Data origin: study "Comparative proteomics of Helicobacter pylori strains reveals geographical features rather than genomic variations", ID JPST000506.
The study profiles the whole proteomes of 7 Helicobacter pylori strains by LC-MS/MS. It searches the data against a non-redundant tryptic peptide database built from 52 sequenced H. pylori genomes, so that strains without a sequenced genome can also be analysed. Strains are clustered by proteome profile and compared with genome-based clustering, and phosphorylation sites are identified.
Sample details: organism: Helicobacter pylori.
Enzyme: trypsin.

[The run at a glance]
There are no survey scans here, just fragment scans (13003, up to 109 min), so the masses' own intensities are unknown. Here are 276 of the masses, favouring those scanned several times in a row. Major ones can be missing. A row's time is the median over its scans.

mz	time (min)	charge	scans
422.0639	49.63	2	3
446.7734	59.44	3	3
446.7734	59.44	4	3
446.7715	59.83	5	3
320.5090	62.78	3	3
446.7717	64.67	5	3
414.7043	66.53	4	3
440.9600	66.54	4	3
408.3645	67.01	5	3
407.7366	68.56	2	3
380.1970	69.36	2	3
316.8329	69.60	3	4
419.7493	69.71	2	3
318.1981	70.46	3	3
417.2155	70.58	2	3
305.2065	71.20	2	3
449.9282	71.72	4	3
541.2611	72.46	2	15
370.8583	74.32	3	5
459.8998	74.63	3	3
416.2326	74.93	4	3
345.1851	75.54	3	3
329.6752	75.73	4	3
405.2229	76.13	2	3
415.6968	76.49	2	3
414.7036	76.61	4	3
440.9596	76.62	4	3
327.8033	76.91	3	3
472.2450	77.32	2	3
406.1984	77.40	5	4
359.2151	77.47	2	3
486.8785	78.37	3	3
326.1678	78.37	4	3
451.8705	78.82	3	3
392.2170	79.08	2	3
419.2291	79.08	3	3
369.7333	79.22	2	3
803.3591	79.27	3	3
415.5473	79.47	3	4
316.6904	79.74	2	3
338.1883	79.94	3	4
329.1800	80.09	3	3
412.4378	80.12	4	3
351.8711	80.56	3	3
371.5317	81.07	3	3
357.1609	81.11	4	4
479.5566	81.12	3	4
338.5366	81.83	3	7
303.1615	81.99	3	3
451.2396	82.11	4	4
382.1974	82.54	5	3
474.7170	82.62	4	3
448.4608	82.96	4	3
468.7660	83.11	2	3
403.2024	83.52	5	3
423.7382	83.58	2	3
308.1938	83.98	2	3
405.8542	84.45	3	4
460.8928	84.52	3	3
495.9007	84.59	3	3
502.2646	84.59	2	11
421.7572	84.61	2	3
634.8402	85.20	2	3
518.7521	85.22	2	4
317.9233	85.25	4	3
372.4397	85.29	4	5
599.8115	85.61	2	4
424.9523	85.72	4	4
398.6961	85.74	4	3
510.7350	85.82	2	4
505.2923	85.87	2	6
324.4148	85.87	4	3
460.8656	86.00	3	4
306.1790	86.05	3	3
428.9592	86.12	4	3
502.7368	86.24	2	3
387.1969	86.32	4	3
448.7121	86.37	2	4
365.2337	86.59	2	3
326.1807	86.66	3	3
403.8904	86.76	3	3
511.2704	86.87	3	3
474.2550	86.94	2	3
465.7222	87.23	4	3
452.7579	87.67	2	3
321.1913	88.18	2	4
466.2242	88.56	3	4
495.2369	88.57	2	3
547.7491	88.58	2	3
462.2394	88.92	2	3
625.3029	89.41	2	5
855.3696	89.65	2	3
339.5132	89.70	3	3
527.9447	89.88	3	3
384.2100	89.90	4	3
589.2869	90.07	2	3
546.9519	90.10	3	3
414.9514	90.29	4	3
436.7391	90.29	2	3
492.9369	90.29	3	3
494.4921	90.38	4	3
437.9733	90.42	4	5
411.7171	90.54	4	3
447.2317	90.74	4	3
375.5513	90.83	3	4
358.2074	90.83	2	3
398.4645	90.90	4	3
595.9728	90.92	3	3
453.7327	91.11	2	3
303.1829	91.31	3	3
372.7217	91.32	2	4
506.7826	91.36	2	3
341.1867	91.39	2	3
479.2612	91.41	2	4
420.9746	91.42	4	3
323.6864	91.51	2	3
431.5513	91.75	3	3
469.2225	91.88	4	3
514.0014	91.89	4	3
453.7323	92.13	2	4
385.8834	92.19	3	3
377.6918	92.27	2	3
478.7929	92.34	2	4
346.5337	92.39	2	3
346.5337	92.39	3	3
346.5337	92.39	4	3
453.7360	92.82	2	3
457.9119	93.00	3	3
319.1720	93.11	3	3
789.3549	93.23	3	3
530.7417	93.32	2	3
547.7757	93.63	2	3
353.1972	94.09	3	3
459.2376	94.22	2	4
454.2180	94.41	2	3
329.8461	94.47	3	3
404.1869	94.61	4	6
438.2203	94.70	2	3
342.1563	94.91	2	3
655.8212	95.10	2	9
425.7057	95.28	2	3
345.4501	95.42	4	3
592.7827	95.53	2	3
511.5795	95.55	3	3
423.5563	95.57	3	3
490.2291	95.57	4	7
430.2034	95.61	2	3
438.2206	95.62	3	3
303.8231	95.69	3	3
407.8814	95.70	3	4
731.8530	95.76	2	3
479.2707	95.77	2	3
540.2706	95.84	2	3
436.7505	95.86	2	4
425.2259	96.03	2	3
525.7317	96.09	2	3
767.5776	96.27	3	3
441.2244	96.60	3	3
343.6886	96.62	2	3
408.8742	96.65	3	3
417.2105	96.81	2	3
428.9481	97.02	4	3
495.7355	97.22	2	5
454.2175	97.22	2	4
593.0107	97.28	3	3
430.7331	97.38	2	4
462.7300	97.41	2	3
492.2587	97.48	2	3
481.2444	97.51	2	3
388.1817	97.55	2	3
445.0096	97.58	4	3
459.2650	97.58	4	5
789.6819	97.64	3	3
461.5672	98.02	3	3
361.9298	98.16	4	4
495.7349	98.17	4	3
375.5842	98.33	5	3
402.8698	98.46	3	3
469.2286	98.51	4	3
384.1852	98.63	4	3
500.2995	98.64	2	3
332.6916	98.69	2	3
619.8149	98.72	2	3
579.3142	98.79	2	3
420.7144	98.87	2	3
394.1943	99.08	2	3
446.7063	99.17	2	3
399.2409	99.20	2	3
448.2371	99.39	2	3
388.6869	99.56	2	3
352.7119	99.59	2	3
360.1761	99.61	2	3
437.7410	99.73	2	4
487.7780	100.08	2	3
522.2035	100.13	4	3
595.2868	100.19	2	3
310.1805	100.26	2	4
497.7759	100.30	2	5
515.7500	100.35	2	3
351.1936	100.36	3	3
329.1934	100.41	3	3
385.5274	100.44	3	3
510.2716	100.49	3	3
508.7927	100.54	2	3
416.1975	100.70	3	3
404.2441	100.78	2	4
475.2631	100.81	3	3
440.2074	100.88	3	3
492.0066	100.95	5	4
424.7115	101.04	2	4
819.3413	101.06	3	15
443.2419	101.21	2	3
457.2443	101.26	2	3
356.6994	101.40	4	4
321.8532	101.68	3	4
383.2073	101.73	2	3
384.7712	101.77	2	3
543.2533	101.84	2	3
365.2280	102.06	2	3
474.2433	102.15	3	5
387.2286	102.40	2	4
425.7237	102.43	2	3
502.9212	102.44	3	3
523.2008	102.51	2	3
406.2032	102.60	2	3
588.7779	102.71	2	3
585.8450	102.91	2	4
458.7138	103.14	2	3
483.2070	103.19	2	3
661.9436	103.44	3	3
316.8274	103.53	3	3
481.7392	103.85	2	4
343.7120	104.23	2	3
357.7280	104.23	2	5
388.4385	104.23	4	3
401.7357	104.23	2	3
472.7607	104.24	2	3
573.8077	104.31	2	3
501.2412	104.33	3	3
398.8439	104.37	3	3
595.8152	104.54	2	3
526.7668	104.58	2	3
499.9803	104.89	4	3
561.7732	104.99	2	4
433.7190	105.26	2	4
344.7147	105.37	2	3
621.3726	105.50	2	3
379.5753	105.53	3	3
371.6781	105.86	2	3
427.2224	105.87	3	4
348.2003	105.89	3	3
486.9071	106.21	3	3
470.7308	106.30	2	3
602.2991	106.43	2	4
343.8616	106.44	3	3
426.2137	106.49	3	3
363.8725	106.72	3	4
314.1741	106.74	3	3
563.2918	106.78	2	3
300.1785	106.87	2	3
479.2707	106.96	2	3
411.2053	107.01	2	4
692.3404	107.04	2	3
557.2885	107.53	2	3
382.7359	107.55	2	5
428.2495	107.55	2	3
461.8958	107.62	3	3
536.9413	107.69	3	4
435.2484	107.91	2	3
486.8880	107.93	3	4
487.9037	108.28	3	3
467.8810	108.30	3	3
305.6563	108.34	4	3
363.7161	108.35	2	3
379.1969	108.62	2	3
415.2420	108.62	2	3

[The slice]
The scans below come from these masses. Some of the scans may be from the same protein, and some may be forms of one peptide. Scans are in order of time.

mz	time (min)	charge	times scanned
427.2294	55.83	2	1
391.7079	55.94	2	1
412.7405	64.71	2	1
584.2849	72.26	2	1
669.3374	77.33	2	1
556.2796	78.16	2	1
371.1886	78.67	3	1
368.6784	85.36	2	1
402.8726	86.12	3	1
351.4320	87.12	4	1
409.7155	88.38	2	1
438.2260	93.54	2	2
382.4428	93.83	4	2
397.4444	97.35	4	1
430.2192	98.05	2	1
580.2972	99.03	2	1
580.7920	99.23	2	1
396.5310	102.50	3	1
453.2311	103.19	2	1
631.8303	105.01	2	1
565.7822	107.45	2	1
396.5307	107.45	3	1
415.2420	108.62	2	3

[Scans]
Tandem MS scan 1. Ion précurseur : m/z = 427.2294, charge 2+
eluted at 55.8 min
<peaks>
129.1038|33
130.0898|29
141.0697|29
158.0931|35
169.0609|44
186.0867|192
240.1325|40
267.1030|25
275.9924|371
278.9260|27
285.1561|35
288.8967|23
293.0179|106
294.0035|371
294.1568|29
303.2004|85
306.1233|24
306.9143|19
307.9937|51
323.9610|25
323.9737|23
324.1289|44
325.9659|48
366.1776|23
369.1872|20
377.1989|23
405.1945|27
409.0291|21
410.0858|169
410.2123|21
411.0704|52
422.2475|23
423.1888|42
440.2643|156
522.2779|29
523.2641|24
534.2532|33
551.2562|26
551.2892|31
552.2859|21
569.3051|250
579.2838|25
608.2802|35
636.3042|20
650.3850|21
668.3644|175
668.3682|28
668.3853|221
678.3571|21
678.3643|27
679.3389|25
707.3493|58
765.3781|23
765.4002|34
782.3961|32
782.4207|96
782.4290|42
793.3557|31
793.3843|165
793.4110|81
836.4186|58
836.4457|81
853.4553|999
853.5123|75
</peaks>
Proposed peptides: {"ANVEHGVK": "99%"}
From: Cag pathogenicity island protein (cagA, Q9RF16)
Fragment matches:
303.20: y3
440.26: y4
569.31: y5
668.37: y6
782.42: y7
186.09: b2
285.16: b3
551.26: b5
608.28: b6
707.35: b7
129.10: y1-H2O
551.29: y5-H2O
552.29: y5-NH3
765.38: y7-NH3
169.06: b2-NH3
158.09: a2
523.26: a5
853.46: prec
294.16: HGV internal
324.13: EHG internal
366.18: VEH internal

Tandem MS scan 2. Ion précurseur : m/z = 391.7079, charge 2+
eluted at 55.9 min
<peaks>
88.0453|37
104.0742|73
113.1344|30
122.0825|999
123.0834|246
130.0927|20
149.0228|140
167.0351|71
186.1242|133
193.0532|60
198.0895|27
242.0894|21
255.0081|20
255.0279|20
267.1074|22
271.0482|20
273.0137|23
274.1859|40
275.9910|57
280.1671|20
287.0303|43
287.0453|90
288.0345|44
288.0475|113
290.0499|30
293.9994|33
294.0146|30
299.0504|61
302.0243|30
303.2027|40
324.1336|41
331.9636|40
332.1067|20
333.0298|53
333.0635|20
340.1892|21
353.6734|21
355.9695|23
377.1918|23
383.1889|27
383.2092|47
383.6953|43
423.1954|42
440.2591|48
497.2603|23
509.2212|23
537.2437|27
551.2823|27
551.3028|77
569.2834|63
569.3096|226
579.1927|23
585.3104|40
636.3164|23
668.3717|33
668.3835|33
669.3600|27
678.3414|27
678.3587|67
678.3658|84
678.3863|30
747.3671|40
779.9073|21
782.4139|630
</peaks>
Compared with scan 1, this peptide measures about 71.04 Da lighter. The peaks in common include that scan's y3, y4, y5 and y6. Moved by the same mass: scan 1's b6 to 537.24 (b5 here), b7 to 636.32 (b6 here).
Proposed peptides: {"NVEHGVK": "85%", "something unlisted": "15%"}
From: Cag pathogenicity island protein (cagA, Q9RF16)
Fragment matches:
303.20: y3
440.26: y4
569.31: y5
668.37: y6
537.24: b5
636.32: b6
551.30: y5-H2O
186.12: a2
782.41: prec

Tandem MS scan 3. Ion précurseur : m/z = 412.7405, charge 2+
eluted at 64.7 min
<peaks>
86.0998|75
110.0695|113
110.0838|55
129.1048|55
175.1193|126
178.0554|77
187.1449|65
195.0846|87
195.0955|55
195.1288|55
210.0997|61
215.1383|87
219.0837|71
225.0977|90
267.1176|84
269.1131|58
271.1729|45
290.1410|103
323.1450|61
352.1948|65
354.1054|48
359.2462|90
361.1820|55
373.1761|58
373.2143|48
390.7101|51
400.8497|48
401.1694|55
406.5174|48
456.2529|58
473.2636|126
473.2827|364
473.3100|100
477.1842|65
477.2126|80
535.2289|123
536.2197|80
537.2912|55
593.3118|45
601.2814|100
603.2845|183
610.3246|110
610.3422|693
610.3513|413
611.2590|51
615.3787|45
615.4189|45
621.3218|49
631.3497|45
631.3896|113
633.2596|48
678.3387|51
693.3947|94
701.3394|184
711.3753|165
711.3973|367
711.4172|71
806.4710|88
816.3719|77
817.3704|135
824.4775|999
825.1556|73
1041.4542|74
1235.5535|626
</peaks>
Proposed peptides: {"LTHNAIR": "98%"}
From: NADH-quinone oxidoreductase subunit D (nuoD, A0A0J8JSC8)
Fragment matches:
175.12: y1
359.25: y3
473.28: y4
610.34: y5
711.40: y6
215.14: b2
352.19: b3
271.17: y2-NH3
456.25: y4-NH3
593.31: y5-NH3
187.14: a2
824.48: prec
323.15: HNA internal
110.07: immonium H

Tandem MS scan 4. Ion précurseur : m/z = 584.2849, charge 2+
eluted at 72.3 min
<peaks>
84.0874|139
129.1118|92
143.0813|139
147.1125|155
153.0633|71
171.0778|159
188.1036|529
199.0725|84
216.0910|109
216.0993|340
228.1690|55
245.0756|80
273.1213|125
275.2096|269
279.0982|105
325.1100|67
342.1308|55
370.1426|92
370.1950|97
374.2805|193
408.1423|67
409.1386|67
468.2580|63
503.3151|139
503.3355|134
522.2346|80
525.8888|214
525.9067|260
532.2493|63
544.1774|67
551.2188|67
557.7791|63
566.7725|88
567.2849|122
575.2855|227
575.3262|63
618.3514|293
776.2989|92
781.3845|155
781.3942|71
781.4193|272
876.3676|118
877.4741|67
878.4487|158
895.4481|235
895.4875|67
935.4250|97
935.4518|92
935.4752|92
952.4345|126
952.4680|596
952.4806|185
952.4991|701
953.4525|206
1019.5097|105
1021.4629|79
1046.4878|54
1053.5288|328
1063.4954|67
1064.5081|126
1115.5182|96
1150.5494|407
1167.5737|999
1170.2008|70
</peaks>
Proposed peptides: {"NTGNYDEVKK": "99%"}
From: Cag pathogenicity island protein (cagA, Q9RF16)
Fragment matches:
147.11: y1
275.21: y2
374.28: y3
503.32: y4
618.35: y5
781.42: y6
895.45: y7
952.47: y8
1053.53: y9
216.10: b2
273.12: b3
1021.46: b9
878.45: y7-NH3
935.45: y8-NH3
199.07: b2-NH3
370.14: b4-NH3
776.30: b7-H2O
188.10: a2
575.29: prec-H2O++
1167.57: prec
408.14: YDE internal

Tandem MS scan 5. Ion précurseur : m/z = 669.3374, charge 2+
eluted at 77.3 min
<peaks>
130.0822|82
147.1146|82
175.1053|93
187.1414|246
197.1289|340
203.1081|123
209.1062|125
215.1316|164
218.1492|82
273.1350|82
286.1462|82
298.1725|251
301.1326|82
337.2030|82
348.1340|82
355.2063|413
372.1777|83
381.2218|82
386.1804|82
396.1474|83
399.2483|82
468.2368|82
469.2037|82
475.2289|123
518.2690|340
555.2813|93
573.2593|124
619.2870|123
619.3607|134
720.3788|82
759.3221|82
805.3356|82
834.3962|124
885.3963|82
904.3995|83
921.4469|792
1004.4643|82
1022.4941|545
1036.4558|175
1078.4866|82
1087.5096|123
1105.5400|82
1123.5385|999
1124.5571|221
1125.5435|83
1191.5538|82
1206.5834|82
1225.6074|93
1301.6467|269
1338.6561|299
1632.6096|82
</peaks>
Proposed peptides: {"ITTTSNTTYHAK": "99%"}
From: NAD(P)/FAD-dependent oxidoreductase (C2842_06015, A0AAC8SB88)
Fragment matches:
147.11: y1
218.15: y2
355.21: y3
518.27: y4
720.38: y6
834.40: y7
921.45: y8
1022.49: y9
1123.54: y10
1191.55: b11
904.40: y8-NH3
1004.46: y9-H2O
1105.54: y10-H2O
1206.58: y11-H2O
197.13: b2-H2O
298.17: b3-H2O
187.14: a2

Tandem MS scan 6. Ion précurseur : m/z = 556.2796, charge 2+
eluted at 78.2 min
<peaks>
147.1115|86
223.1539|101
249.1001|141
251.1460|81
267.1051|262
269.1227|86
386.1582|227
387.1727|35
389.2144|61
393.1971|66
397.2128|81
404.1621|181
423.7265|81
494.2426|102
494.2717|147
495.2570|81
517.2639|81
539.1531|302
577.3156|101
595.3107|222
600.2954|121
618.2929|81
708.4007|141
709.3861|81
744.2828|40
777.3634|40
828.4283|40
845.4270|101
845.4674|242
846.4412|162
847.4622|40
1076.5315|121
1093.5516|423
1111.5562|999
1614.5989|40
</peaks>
Proposed peptides: {"EHHITPSYK": "99%"}
From: NAD(P)/FAD-dependent oxidoreductase (C2842_06015, A0AAC8SB88)
Fragment matches:
147.11: y1
397.21: y3
595.31: y5
708.40: y6
845.47: y7
267.11: b2
404.16: b3
618.29: b5
828.43: y7-NH3
249.10: b2-H2O
386.16: b3-H2O
600.30: b5-H2O
1111.56: prec

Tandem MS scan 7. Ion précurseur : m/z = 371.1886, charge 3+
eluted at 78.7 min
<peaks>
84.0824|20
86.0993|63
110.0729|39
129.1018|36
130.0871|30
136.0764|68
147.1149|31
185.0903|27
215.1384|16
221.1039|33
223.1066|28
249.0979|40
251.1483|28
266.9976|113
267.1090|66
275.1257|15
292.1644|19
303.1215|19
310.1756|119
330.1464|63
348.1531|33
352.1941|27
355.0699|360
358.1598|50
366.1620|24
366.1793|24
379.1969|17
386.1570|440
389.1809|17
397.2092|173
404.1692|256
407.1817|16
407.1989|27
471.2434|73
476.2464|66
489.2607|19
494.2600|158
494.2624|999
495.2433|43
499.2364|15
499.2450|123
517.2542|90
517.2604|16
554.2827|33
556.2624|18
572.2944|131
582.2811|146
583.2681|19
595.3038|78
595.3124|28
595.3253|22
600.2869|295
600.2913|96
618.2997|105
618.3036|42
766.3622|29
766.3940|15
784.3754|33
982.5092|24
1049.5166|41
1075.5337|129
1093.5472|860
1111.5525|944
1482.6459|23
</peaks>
Same neutral mass as scan 6, in a different charge state. The peaks in common include that scan's b2, b3, b5, y1, y3 and y5.
Proposed peptides: {"EHHITPSYK": "99%"}
From: NAD(P)/FAD-dependent oxidoreductase (C2842_06015, A0AAC8SB88)
Fragment matches:
147.11: y1
310.18: y2
397.21: y3
494.26: y4
595.31: y5
982.51: y8
267.11: b2
404.17: b3
517.25: b4
618.30: b5
129.10: y1-H2O
130.09: y1-NH3
292.16: y2-H2O
379.20: y3-H2O
476.25: y4-H2O
249.10: b2-H2O
386.16: b3-H2O
499.25: b4-H2O
600.29: b5-H2O
784.38: b7-H2O
489.26: a4
1111.55: prec
330.15: PSY-H2O internal
348.15: PSY internal
84.08: immonium K-NH3
86.10: immonium L/I
110.07: immonium H
136.08: immonium Y

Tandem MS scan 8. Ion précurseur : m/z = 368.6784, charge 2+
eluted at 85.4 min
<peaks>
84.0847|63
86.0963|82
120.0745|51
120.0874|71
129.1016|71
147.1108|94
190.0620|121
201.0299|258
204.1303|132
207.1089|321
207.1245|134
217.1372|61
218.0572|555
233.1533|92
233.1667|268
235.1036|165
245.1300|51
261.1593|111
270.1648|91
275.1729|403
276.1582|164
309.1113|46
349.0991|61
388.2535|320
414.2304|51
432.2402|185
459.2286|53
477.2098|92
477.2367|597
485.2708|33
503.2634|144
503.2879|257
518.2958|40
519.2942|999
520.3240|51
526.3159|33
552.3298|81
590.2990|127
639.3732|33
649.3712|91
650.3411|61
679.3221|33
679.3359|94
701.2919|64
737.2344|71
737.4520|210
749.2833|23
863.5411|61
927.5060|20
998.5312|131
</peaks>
Proposed peptides: {"GC[Carbamidomethyl]MIAGK": "99%"}
From: Acyl-[acyl-carrier-protein]--UDP-N-acetylglucosamine O-acyltransferase (lpxA, Q9ZJL7)
Fragment matches:
147.11: y1
204.13: y2
275.17: y3
388.25: y4
519.29: y5
679.32: y6
218.06: b2
349.10: b3
129.10: y1-H2O
190.06: a2
86.10: immonium L/I

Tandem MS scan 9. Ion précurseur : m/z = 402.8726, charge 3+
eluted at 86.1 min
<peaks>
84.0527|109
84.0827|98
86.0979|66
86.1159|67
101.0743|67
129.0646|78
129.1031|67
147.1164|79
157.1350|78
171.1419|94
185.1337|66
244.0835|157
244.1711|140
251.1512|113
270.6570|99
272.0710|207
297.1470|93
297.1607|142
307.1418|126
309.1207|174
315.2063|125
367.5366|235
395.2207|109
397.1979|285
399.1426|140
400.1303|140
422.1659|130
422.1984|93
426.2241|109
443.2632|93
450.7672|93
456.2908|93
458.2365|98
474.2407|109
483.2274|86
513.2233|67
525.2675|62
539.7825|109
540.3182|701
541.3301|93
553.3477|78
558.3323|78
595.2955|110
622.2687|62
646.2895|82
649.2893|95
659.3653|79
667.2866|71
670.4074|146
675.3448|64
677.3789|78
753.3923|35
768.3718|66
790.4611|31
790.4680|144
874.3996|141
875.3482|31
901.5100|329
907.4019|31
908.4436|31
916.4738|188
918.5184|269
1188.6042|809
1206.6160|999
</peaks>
Proposed peptides: {"QC[Carbamidomethyl]QLHPQAPK": "99%"}
From: Cytosine-specific methyltransferase (BIZ48_03590, A0A1Q9J9J9)
Fragment matches:
147.12: y1
244.17: y2
315.21: y3
443.26: y4
540.32: y5
270.66: y5++
677.38: y6
790.46: y7
918.52: y8
539.78: y9++
667.29: b5
129.10: y1-H2O
901.51: y8-NH3
272.07: b2-NH3
399.14: b3-H2O
400.13: b3-NH3
513.22: b4-NH3
649.29: b5-H2O
874.40: b7-H2O
397.20: prec-NH3+++
1206.62: prec
84.08: immonium K-NH3
86.10: immonium L/I

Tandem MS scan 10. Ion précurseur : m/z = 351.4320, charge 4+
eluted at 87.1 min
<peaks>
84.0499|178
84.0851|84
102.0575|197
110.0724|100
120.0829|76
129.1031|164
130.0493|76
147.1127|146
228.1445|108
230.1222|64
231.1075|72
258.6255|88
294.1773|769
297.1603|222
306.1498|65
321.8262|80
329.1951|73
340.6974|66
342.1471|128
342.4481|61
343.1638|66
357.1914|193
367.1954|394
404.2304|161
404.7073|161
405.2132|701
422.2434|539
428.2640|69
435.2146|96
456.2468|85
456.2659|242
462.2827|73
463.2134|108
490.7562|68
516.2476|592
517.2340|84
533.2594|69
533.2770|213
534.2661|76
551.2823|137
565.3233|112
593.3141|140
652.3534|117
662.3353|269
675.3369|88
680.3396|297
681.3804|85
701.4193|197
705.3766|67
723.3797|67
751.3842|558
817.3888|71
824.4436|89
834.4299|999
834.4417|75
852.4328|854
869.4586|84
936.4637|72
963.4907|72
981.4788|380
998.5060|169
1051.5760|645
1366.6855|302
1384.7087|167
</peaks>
Proposed peptides: {"RAEVHSATEQFK": "99%"}
From: NADH-quinone oxidoreductase subunit I (nuoI, Q9ZJV9)
Fragment matches:
147.11: y1
294.18: y2
422.24: y3
551.28: y4
723.38: y6
228.14: b2
357.19: b3
593.31: b5
297.16: b5++
680.34: b6
751.38: b7
852.43: b8
981.48: b9
129.10: y1-H2O
404.23: y3-H2O
405.21: y3-NH3
533.28: y4-H2O
534.27: y4-NH3
662.34: b6-H2O
367.20: b7-H2O++
834.43: b8-H2O
329.20: a3
565.32: a5
652.35: a6
110.07: immonium H
120.08: immonium F

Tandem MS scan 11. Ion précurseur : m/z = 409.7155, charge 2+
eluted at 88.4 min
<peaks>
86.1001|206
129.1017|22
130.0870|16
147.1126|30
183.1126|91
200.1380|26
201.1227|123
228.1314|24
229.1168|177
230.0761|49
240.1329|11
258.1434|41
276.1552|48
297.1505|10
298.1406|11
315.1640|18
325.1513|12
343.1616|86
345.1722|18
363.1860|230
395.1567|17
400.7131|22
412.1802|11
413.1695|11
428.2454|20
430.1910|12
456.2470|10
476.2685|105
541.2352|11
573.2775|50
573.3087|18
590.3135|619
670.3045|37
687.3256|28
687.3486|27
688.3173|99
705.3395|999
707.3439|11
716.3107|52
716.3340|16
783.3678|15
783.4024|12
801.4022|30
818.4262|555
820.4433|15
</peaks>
Proposed peptides: {"LDNLSEK": "50%", "IDNLSEK": "50%"}
Leucine and isoleucine cannot be told apart here.
From: Cag pathogenicity island protein (cagA, Q9RF16)
Fragment matches for the leading candidate:
147.11: y1
276.16: y2
363.19: y3
476.27: y4
590.31: y5
705.34: y6
229.12: b2
343.16: b3
456.25: b4
129.10: y1-H2O
130.09: y1-NH3
258.14: y2-H2O
345.17: y3-H2O
573.28: y5-NH3
687.33: y6-H2O
688.32: y6-NH3
325.15: b3-H2O
201.12: a2
315.16: a3
400.71: prec-H2O++
818.43: prec
230.08: DN internal
430.19: DNLS internal

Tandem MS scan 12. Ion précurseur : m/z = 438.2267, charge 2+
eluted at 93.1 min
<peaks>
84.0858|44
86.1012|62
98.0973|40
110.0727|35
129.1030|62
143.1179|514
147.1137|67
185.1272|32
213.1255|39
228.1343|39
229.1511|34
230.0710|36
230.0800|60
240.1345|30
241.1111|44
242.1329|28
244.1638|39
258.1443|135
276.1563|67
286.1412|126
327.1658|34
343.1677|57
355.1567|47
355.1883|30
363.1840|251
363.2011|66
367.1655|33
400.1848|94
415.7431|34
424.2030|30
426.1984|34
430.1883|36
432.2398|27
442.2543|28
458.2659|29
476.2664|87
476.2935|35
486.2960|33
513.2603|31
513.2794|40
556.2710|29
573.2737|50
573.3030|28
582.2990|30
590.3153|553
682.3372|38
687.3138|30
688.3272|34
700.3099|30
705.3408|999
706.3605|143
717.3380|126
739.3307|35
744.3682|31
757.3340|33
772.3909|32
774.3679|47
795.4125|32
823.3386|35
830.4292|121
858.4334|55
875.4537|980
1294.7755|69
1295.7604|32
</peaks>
Proposed peptides: {"[Carbamidomethyl]-LDNLSEK": "45%", "[Carbamidomethyl]-IDNLSEK": "45%", "something unlisted": "10%"}
Leucine and isoleucine cannot be told apart here.
From: Cag pathogenicity island protein (cagA, Q9RF16)
Fragment matches for the leading candidate:
147.11: y1
276.16: y2
363.18: y3
476.27: y4
590.32: y5
705.34: y6
286.14: b2
400.18: b3
513.26: b4
129.10: y1-H2O
458.27: y4-H2O
688.33: y6-NH3
582.30: b5-H2O
143.12: a1
258.14: a2
875.45: prec
228.13: NL internal

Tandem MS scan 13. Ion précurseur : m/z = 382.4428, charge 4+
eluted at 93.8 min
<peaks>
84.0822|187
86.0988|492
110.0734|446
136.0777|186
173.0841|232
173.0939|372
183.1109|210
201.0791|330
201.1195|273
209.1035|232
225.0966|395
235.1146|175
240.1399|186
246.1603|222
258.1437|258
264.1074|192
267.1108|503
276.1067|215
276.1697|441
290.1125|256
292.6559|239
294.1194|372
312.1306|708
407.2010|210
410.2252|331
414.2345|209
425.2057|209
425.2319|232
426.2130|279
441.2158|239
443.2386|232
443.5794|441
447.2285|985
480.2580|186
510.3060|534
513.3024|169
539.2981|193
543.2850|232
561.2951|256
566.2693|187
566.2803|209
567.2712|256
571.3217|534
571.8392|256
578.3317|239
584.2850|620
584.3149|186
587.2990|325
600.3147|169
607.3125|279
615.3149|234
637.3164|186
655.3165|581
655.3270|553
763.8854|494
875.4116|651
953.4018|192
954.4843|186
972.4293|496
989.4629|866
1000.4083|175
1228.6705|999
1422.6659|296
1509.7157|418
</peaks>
Proposed peptides: {"SSHIINGYAHSNAR": "99%"}
From: Elongation factor Ts (tsf, P55975)
Fragment matches:
246.16: y2
447.23: y4
584.29: y5
655.33: y6
875.41: y8
989.46: y9
312.13: b3
566.28: y5-H2O
567.27: y5-NH3
637.32: y6-H2O
972.43: y9-NH3
1422.67: y13-NH3
294.12: b3-H2O
407.20: b4-H2O
86.10: immonium L/I
110.07: immonium H
136.08: immonium Y

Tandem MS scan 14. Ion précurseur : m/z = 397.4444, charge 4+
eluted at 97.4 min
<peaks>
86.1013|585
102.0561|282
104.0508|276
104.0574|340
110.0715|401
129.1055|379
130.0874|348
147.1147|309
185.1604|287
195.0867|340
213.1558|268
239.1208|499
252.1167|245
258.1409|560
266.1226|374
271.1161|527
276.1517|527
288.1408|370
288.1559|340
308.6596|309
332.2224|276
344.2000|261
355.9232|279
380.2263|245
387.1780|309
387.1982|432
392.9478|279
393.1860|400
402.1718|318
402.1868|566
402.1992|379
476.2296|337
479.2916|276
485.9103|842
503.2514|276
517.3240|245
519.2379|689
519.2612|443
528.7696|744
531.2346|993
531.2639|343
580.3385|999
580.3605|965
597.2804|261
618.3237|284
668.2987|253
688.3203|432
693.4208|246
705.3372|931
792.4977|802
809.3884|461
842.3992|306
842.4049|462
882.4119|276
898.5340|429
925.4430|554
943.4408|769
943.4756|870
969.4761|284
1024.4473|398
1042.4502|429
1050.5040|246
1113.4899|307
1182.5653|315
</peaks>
Proposed peptides: {"MRNELTHSVNEEK": "99%"}
From: Flagellar assembly protein FliH (B0X41_00695, A0AB36KE81)
Fragment matches:
147.11: y1
276.15: y2
519.24: y4
705.34: y6
842.40: y7
943.44: y8
528.77: y9++
485.91: y12+++
402.19: b3
531.23: b4
266.12: b4++
882.41: b7
969.48: b8
1182.57: b10
130.09: y1-NH3
258.14: y2-H2O
688.32: y6-NH3
925.44: y8-H2O
476.23: b8-H2O++
1050.50: b9-H2O
392.95: prec-H2O++++
393.19: prec-NH3++++
102.06: immonium E
104.05: immonium M
110.07: immonium H

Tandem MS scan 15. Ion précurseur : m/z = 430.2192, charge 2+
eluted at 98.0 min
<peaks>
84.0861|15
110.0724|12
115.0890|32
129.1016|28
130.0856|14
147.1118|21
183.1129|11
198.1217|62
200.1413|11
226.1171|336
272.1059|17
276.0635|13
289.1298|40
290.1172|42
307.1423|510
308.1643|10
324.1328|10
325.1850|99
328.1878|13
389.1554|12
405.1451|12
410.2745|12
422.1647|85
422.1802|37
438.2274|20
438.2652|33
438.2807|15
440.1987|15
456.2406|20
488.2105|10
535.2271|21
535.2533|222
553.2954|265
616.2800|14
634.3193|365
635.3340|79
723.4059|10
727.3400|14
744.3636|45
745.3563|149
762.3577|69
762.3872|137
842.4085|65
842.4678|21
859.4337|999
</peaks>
Proposed peptides: {"PQVLDC[Carbamidomethyl]K": "99%"}
From: Elongation factor Ts (tsf, P55975)
Fragment matches:
147.11: y1
307.14: y2
422.16: y3
535.25: y4
634.32: y5
226.12: b2
325.19: b3
438.27: b4
553.30: b5
129.10: y1-H2O
130.09: y1-NH3
289.13: y2-H2O
290.12: y2-NH3
405.15: y3-NH3
744.36: y6-H2O
745.36: y6-NH3
198.12: a2
410.27: a4
859.43: prec
276.06: DC[Carbamidomethyl] internal
456.24: QVLD internal
488.21: VLDC[Carbamidomethyl] internal

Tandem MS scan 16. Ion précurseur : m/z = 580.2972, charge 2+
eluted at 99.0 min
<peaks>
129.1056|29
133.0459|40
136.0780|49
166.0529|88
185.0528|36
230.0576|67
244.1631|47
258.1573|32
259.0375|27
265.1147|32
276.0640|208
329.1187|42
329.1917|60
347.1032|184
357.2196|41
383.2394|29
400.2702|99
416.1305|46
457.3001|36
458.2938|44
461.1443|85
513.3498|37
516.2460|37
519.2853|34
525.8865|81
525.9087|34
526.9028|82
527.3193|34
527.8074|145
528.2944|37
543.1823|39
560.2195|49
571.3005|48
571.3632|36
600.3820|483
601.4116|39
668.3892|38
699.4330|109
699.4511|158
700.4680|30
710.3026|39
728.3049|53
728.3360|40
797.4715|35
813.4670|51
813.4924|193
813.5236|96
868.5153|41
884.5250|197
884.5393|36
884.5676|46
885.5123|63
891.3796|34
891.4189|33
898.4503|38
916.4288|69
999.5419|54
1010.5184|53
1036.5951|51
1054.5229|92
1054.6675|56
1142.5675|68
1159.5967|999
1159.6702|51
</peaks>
Proposed peptides: {"C[Carbamidomethyl]DANVSIRPK": "99%"}
From: Aspartyl/glutamyl-tRNA(Asn/Gln) amidotransferase subunit B (gatB, O25372)
Fragment matches:
244.16: y2
400.27: y3
513.35: y4
600.38: y5
699.45: y6
813.49: y7
884.53: y8
276.06: b2
347.10: b3
461.14: b4
560.22: b5
916.43: b8
383.24: y3-NH3
543.18: b5-NH3

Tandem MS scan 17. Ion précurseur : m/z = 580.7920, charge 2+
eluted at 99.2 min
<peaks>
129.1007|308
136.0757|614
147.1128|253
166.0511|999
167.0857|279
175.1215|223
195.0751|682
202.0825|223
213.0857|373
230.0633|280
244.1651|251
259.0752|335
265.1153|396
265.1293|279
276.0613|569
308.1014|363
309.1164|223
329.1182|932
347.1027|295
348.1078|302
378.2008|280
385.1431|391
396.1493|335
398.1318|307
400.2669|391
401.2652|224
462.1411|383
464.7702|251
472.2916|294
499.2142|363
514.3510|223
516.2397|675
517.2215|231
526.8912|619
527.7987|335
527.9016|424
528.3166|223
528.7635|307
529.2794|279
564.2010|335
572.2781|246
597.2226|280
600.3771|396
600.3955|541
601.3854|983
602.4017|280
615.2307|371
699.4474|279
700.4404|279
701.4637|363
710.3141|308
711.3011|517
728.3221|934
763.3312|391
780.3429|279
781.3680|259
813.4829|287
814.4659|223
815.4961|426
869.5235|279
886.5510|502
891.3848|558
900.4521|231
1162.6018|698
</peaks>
Proposed peptides: {"C[Carbamidomethyl]DAN[Deamidated]VSIRPK": "45%", "C[Carbamidomethyl]DANVSIRPK as its M+1 isotope": "30%", "something unlisted": "25%"}
The 1 Da shift has two readings: isotope or deamidation.
From: Aspartyl/glutamyl-tRNA(Asn/Gln) amidotransferase subunit B (gatB, O25372), if the peptide is right
Fragment matches for the leading candidate:
147.11: y1
244.17: y2
400.27: y3
600.38: y5
699.45: y6
814.47: y7
276.06: b2
347.10: b3
129.10: y1-H2O
499.21: b9-NH3++
572.28: prec-NH3++

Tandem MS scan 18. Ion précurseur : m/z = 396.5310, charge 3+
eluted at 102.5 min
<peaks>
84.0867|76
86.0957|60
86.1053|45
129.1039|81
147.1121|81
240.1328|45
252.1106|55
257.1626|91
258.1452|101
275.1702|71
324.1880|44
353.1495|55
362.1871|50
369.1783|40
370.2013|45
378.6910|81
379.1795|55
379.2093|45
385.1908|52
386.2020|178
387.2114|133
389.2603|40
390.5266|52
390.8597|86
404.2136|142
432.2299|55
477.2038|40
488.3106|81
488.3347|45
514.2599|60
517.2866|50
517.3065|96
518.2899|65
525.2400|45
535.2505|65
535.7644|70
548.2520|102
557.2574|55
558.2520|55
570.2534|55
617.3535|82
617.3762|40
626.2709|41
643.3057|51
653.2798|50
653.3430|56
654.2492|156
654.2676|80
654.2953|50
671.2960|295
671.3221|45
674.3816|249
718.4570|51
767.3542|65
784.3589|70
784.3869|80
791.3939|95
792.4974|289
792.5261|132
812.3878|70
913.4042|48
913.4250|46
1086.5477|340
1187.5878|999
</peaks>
Proposed peptides: {"[Carbamidomethyl]-TGHFGNLEQK": "35%", "TGH[Carbamidomethyl]FGNLEQK": "35%", "something unlisted": "30%"}
The site of the modification is ambiguous.
From: Cag pathogenicity island protein (cagA, Q9RF16), if the peptide is right
Fragment matches for the leading candidate:
147.11: y1
275.17: y2
404.21: y3
517.31: y4
557.26: b5
671.30: b6
784.39: b7
913.43: b8
129.10: y1-H2O
257.16: y2-H2O
258.15: y2-NH3
386.20: y3-H2O
653.28: b6-H2O
654.27: b6-NH3
767.35: b7-NH3
390.53: prec-H2O+++
390.86: prec-NH3+++
1187.59: prec
432.23: FGNL internal
86.10: immonium L/I

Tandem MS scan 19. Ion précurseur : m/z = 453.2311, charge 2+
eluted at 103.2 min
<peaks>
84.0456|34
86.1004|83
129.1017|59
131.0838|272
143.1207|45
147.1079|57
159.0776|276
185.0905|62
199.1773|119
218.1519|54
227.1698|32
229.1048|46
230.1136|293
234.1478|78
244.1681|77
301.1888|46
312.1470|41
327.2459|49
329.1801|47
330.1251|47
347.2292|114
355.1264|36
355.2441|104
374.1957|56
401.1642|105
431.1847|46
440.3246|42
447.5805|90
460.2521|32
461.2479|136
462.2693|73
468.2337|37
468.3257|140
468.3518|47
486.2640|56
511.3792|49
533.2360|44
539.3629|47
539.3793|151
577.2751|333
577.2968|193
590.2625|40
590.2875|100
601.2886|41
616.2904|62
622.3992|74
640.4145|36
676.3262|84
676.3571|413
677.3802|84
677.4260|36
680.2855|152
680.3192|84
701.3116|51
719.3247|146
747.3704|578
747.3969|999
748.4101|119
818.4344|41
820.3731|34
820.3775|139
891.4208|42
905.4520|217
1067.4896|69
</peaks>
Proposed peptides: {"SAAVDDLSK": "99%"}
From: Cag pathogenicity island protein (cagA, Q9RF16) (or a close relative)
Fragment matches:
234.15: y2
347.23: y3
577.28: y5
676.36: y6
747.40: y7
374.20: y7++
818.43: y8
159.08: b2
230.11: b3
329.18: b4
129.10: y1-H2O
131.08: a2
301.19: a4
Likely co-fragmented peptide: RVVIATEENEAK (3+, m/z 453.58): y2 218.15, b3 355.24, b6 640.41, y6 719.32, y7 820.37

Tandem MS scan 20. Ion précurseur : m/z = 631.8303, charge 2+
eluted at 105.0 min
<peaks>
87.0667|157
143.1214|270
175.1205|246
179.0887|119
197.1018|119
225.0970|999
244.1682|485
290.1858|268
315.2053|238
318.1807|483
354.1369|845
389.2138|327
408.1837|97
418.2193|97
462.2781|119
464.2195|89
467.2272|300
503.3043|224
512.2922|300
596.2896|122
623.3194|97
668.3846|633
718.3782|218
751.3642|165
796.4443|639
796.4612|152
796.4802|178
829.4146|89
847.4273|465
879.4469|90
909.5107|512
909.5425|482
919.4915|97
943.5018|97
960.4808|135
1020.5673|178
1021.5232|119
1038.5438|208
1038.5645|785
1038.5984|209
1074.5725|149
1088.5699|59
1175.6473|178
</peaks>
Proposed peptides: {"SHEIQGVSHIR": "50%", "SHELQGVSHIR": "50%"}
Leucine and isoleucine cannot be told apart here.
From: RloF (AA973_03460, A0A1A9H8I8)
Fragment matches for the leading candidate:
175.12: y1
512.29: y4
668.38: y6
796.44: y7
909.51: y8
1038.56: y9
1175.65: y10
225.10: b2
354.14: b3
467.23: b4
751.36: b7
1088.57: b10
1020.57: y9-H2O
1021.52: y9-NH3
197.10: a2
623.32: prec-NH3++

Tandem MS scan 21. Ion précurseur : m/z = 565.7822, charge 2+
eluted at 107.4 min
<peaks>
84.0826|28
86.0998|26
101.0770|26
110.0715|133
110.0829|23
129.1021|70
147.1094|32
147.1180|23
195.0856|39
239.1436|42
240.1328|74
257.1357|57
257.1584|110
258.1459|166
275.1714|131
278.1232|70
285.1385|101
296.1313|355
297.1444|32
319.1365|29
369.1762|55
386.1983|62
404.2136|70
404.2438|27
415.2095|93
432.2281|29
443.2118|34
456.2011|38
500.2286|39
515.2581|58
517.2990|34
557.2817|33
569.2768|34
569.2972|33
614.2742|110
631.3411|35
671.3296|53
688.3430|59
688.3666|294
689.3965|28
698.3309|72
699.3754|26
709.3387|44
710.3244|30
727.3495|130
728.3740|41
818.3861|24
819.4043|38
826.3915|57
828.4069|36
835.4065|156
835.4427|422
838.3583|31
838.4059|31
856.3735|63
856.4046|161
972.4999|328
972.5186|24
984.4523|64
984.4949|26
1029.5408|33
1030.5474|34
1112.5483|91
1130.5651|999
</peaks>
Proposed peptides: {"TGHFGNLEQK": "99%"}
From: Cag pathogenicity island protein (cagA, Q9RF16)
Fragment matches:
275.17: y2
404.21: y3
517.30: y4
631.34: y5
688.37: y6
835.44: y7
972.50: y8
515.26: y9++
296.13: b3
443.21: b4
500.23: b5
614.27: b6
727.35: b7
856.40: b8
984.45: b9
129.10: y1-H2O
258.15: y2-NH3
386.20: y3-H2O
671.33: y6-NH3
278.12: b3-H2O
709.34: b7-H2O
710.32: b7-NH3
415.21: a4
828.41: a8
1130.57: prec
432.23: FGNL internal
456.20: HFGN internal
110.07: immonium H

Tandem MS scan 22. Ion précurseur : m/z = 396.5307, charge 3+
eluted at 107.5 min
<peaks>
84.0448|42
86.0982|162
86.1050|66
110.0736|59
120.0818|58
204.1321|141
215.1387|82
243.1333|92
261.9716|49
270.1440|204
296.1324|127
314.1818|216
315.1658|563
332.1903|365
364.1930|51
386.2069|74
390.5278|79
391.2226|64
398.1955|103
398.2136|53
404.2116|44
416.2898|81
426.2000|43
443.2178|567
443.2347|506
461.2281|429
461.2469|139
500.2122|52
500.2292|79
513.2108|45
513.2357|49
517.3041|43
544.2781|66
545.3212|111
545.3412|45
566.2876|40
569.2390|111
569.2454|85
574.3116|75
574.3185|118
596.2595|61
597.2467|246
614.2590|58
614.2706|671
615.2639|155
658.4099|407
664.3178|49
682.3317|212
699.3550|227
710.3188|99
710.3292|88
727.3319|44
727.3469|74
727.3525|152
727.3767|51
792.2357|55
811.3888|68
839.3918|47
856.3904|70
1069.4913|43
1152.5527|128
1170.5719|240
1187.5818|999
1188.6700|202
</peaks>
Proposed peptides: unidentified

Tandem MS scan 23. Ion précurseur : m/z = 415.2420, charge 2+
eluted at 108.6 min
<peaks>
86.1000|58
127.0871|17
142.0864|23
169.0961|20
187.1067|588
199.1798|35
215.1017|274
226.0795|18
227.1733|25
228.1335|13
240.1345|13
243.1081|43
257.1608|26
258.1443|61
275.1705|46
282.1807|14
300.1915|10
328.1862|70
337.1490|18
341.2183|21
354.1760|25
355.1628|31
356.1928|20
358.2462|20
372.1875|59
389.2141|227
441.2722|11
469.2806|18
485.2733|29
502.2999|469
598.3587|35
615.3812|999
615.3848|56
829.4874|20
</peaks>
Proposed peptides: {"DVIINQK": "50%", "DVILNQK": "50%"}
Leucine and isoleucine cannot be told apart here.
From: Cag pathogenicity island protein (cagA, Q9RF16)
Fragment matches for the leading candidate:
275.17: y2
389.21: y3
502.30: y4
615.38: y5
215.10: b2
328.19: b3
441.27: b4
257.16: y2-H2O
258.14: y2-NH3
372.19: y3-NH3
485.27: y4-NH3
598.36: y5-NH3
187.11: a2
300.19: a3
199.18: II-CO internal
227.17: II internal
228.13: IN internal
243.11: NQ internal
341.22: IIN internal
356.19: INQ internal

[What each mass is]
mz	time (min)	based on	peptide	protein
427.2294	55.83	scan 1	ANVEHGVK	cagA
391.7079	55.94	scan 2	NVEHGVK	cagA
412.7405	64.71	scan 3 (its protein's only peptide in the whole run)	LTHNAIR	nuoD (rests on one peptide)
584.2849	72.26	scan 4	NTGNYDEVKK	cagA
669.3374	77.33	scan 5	ITTTSNTTYHAK	NAD(P)/FAD-dependent oxidoreductase (A0AAC8SB88)
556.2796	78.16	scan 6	EHHITPSYK	NAD(P)/FAD-dependent oxidoreductase (A0AAC8SB88)
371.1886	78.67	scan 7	EHHITPSYK	NAD(P)/FAD-dependent oxidoreductase (A0AAC8SB88)
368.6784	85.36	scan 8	GC[Carbamidomethyl]MIAGK	lpxA
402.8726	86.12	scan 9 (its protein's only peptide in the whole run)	QC[Carbamidomethyl]QLHPQAPK	Cytosine-specific methyltransferase (A0A1Q9J9J9) (rests on one peptide)
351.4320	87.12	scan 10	RAEVHSATEQFK	nuoI
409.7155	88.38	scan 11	LDNLSEK (I or L uncertain)	cagA
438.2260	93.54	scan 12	[Carbamidomethyl]-LDNLSEK (I or L uncertain)	cagA
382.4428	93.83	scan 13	SSHIINGYAHSNAR	tsf
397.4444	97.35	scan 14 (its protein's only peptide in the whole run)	MRNELTHSVNEEK	Flagellar assembly protein FliH (A0AB36KE81) (rests on one peptide)
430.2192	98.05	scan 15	PQVLDC[Carbamidomethyl]K	tsf
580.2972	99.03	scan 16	C[Carbamidomethyl]DANVSIRPK	gatB
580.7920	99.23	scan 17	C[Carbamidomethyl]DAN[Deamidated]VSIRPK (only a guess)	gatB, if the peptide is right
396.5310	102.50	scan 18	[Carbamidomethyl]-TGHFGNLEQK (only a guess)	cagA, if the peptide is right
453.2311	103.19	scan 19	SAAVDDLSK	cagA (or a close relative)
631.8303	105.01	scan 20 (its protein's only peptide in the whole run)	SHEIQGVSHIR (I or L uncertain)	RloF (A0A1A9H8I8) (rests on one peptide)
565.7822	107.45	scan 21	TGHFGNLEQK	cagA
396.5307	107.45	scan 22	not assigned	-
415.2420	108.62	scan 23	DVIINQK (I or L uncertain)	cagA

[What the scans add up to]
- Scans 1, 2, 4, 11, 12, 19, 21 and 23: 7 peptides of Cag pathogenicity island protein (cagA, Q9RF16). These scans cover residues 411-417, 601-610, 774-780, 974-982, 1007-1016 and 1155-1162 of its 1173 residues. 1 of the peptides could also come from a close relative. Scan 18 may belong here too.
- Scans 5, 6 and 7: 2 peptides of NAD(P)/FAD-dependent oxidoreductase (C2842_06015, A0AAC8SB88). These scans cover residues 90-98 and 113-124 of its 324 residues.
- Scans 13 and 15: 2 peptides of Elongation factor Ts (tsf, P55975). These scans cover residues 150-163 and 197-203 of its 355 residues.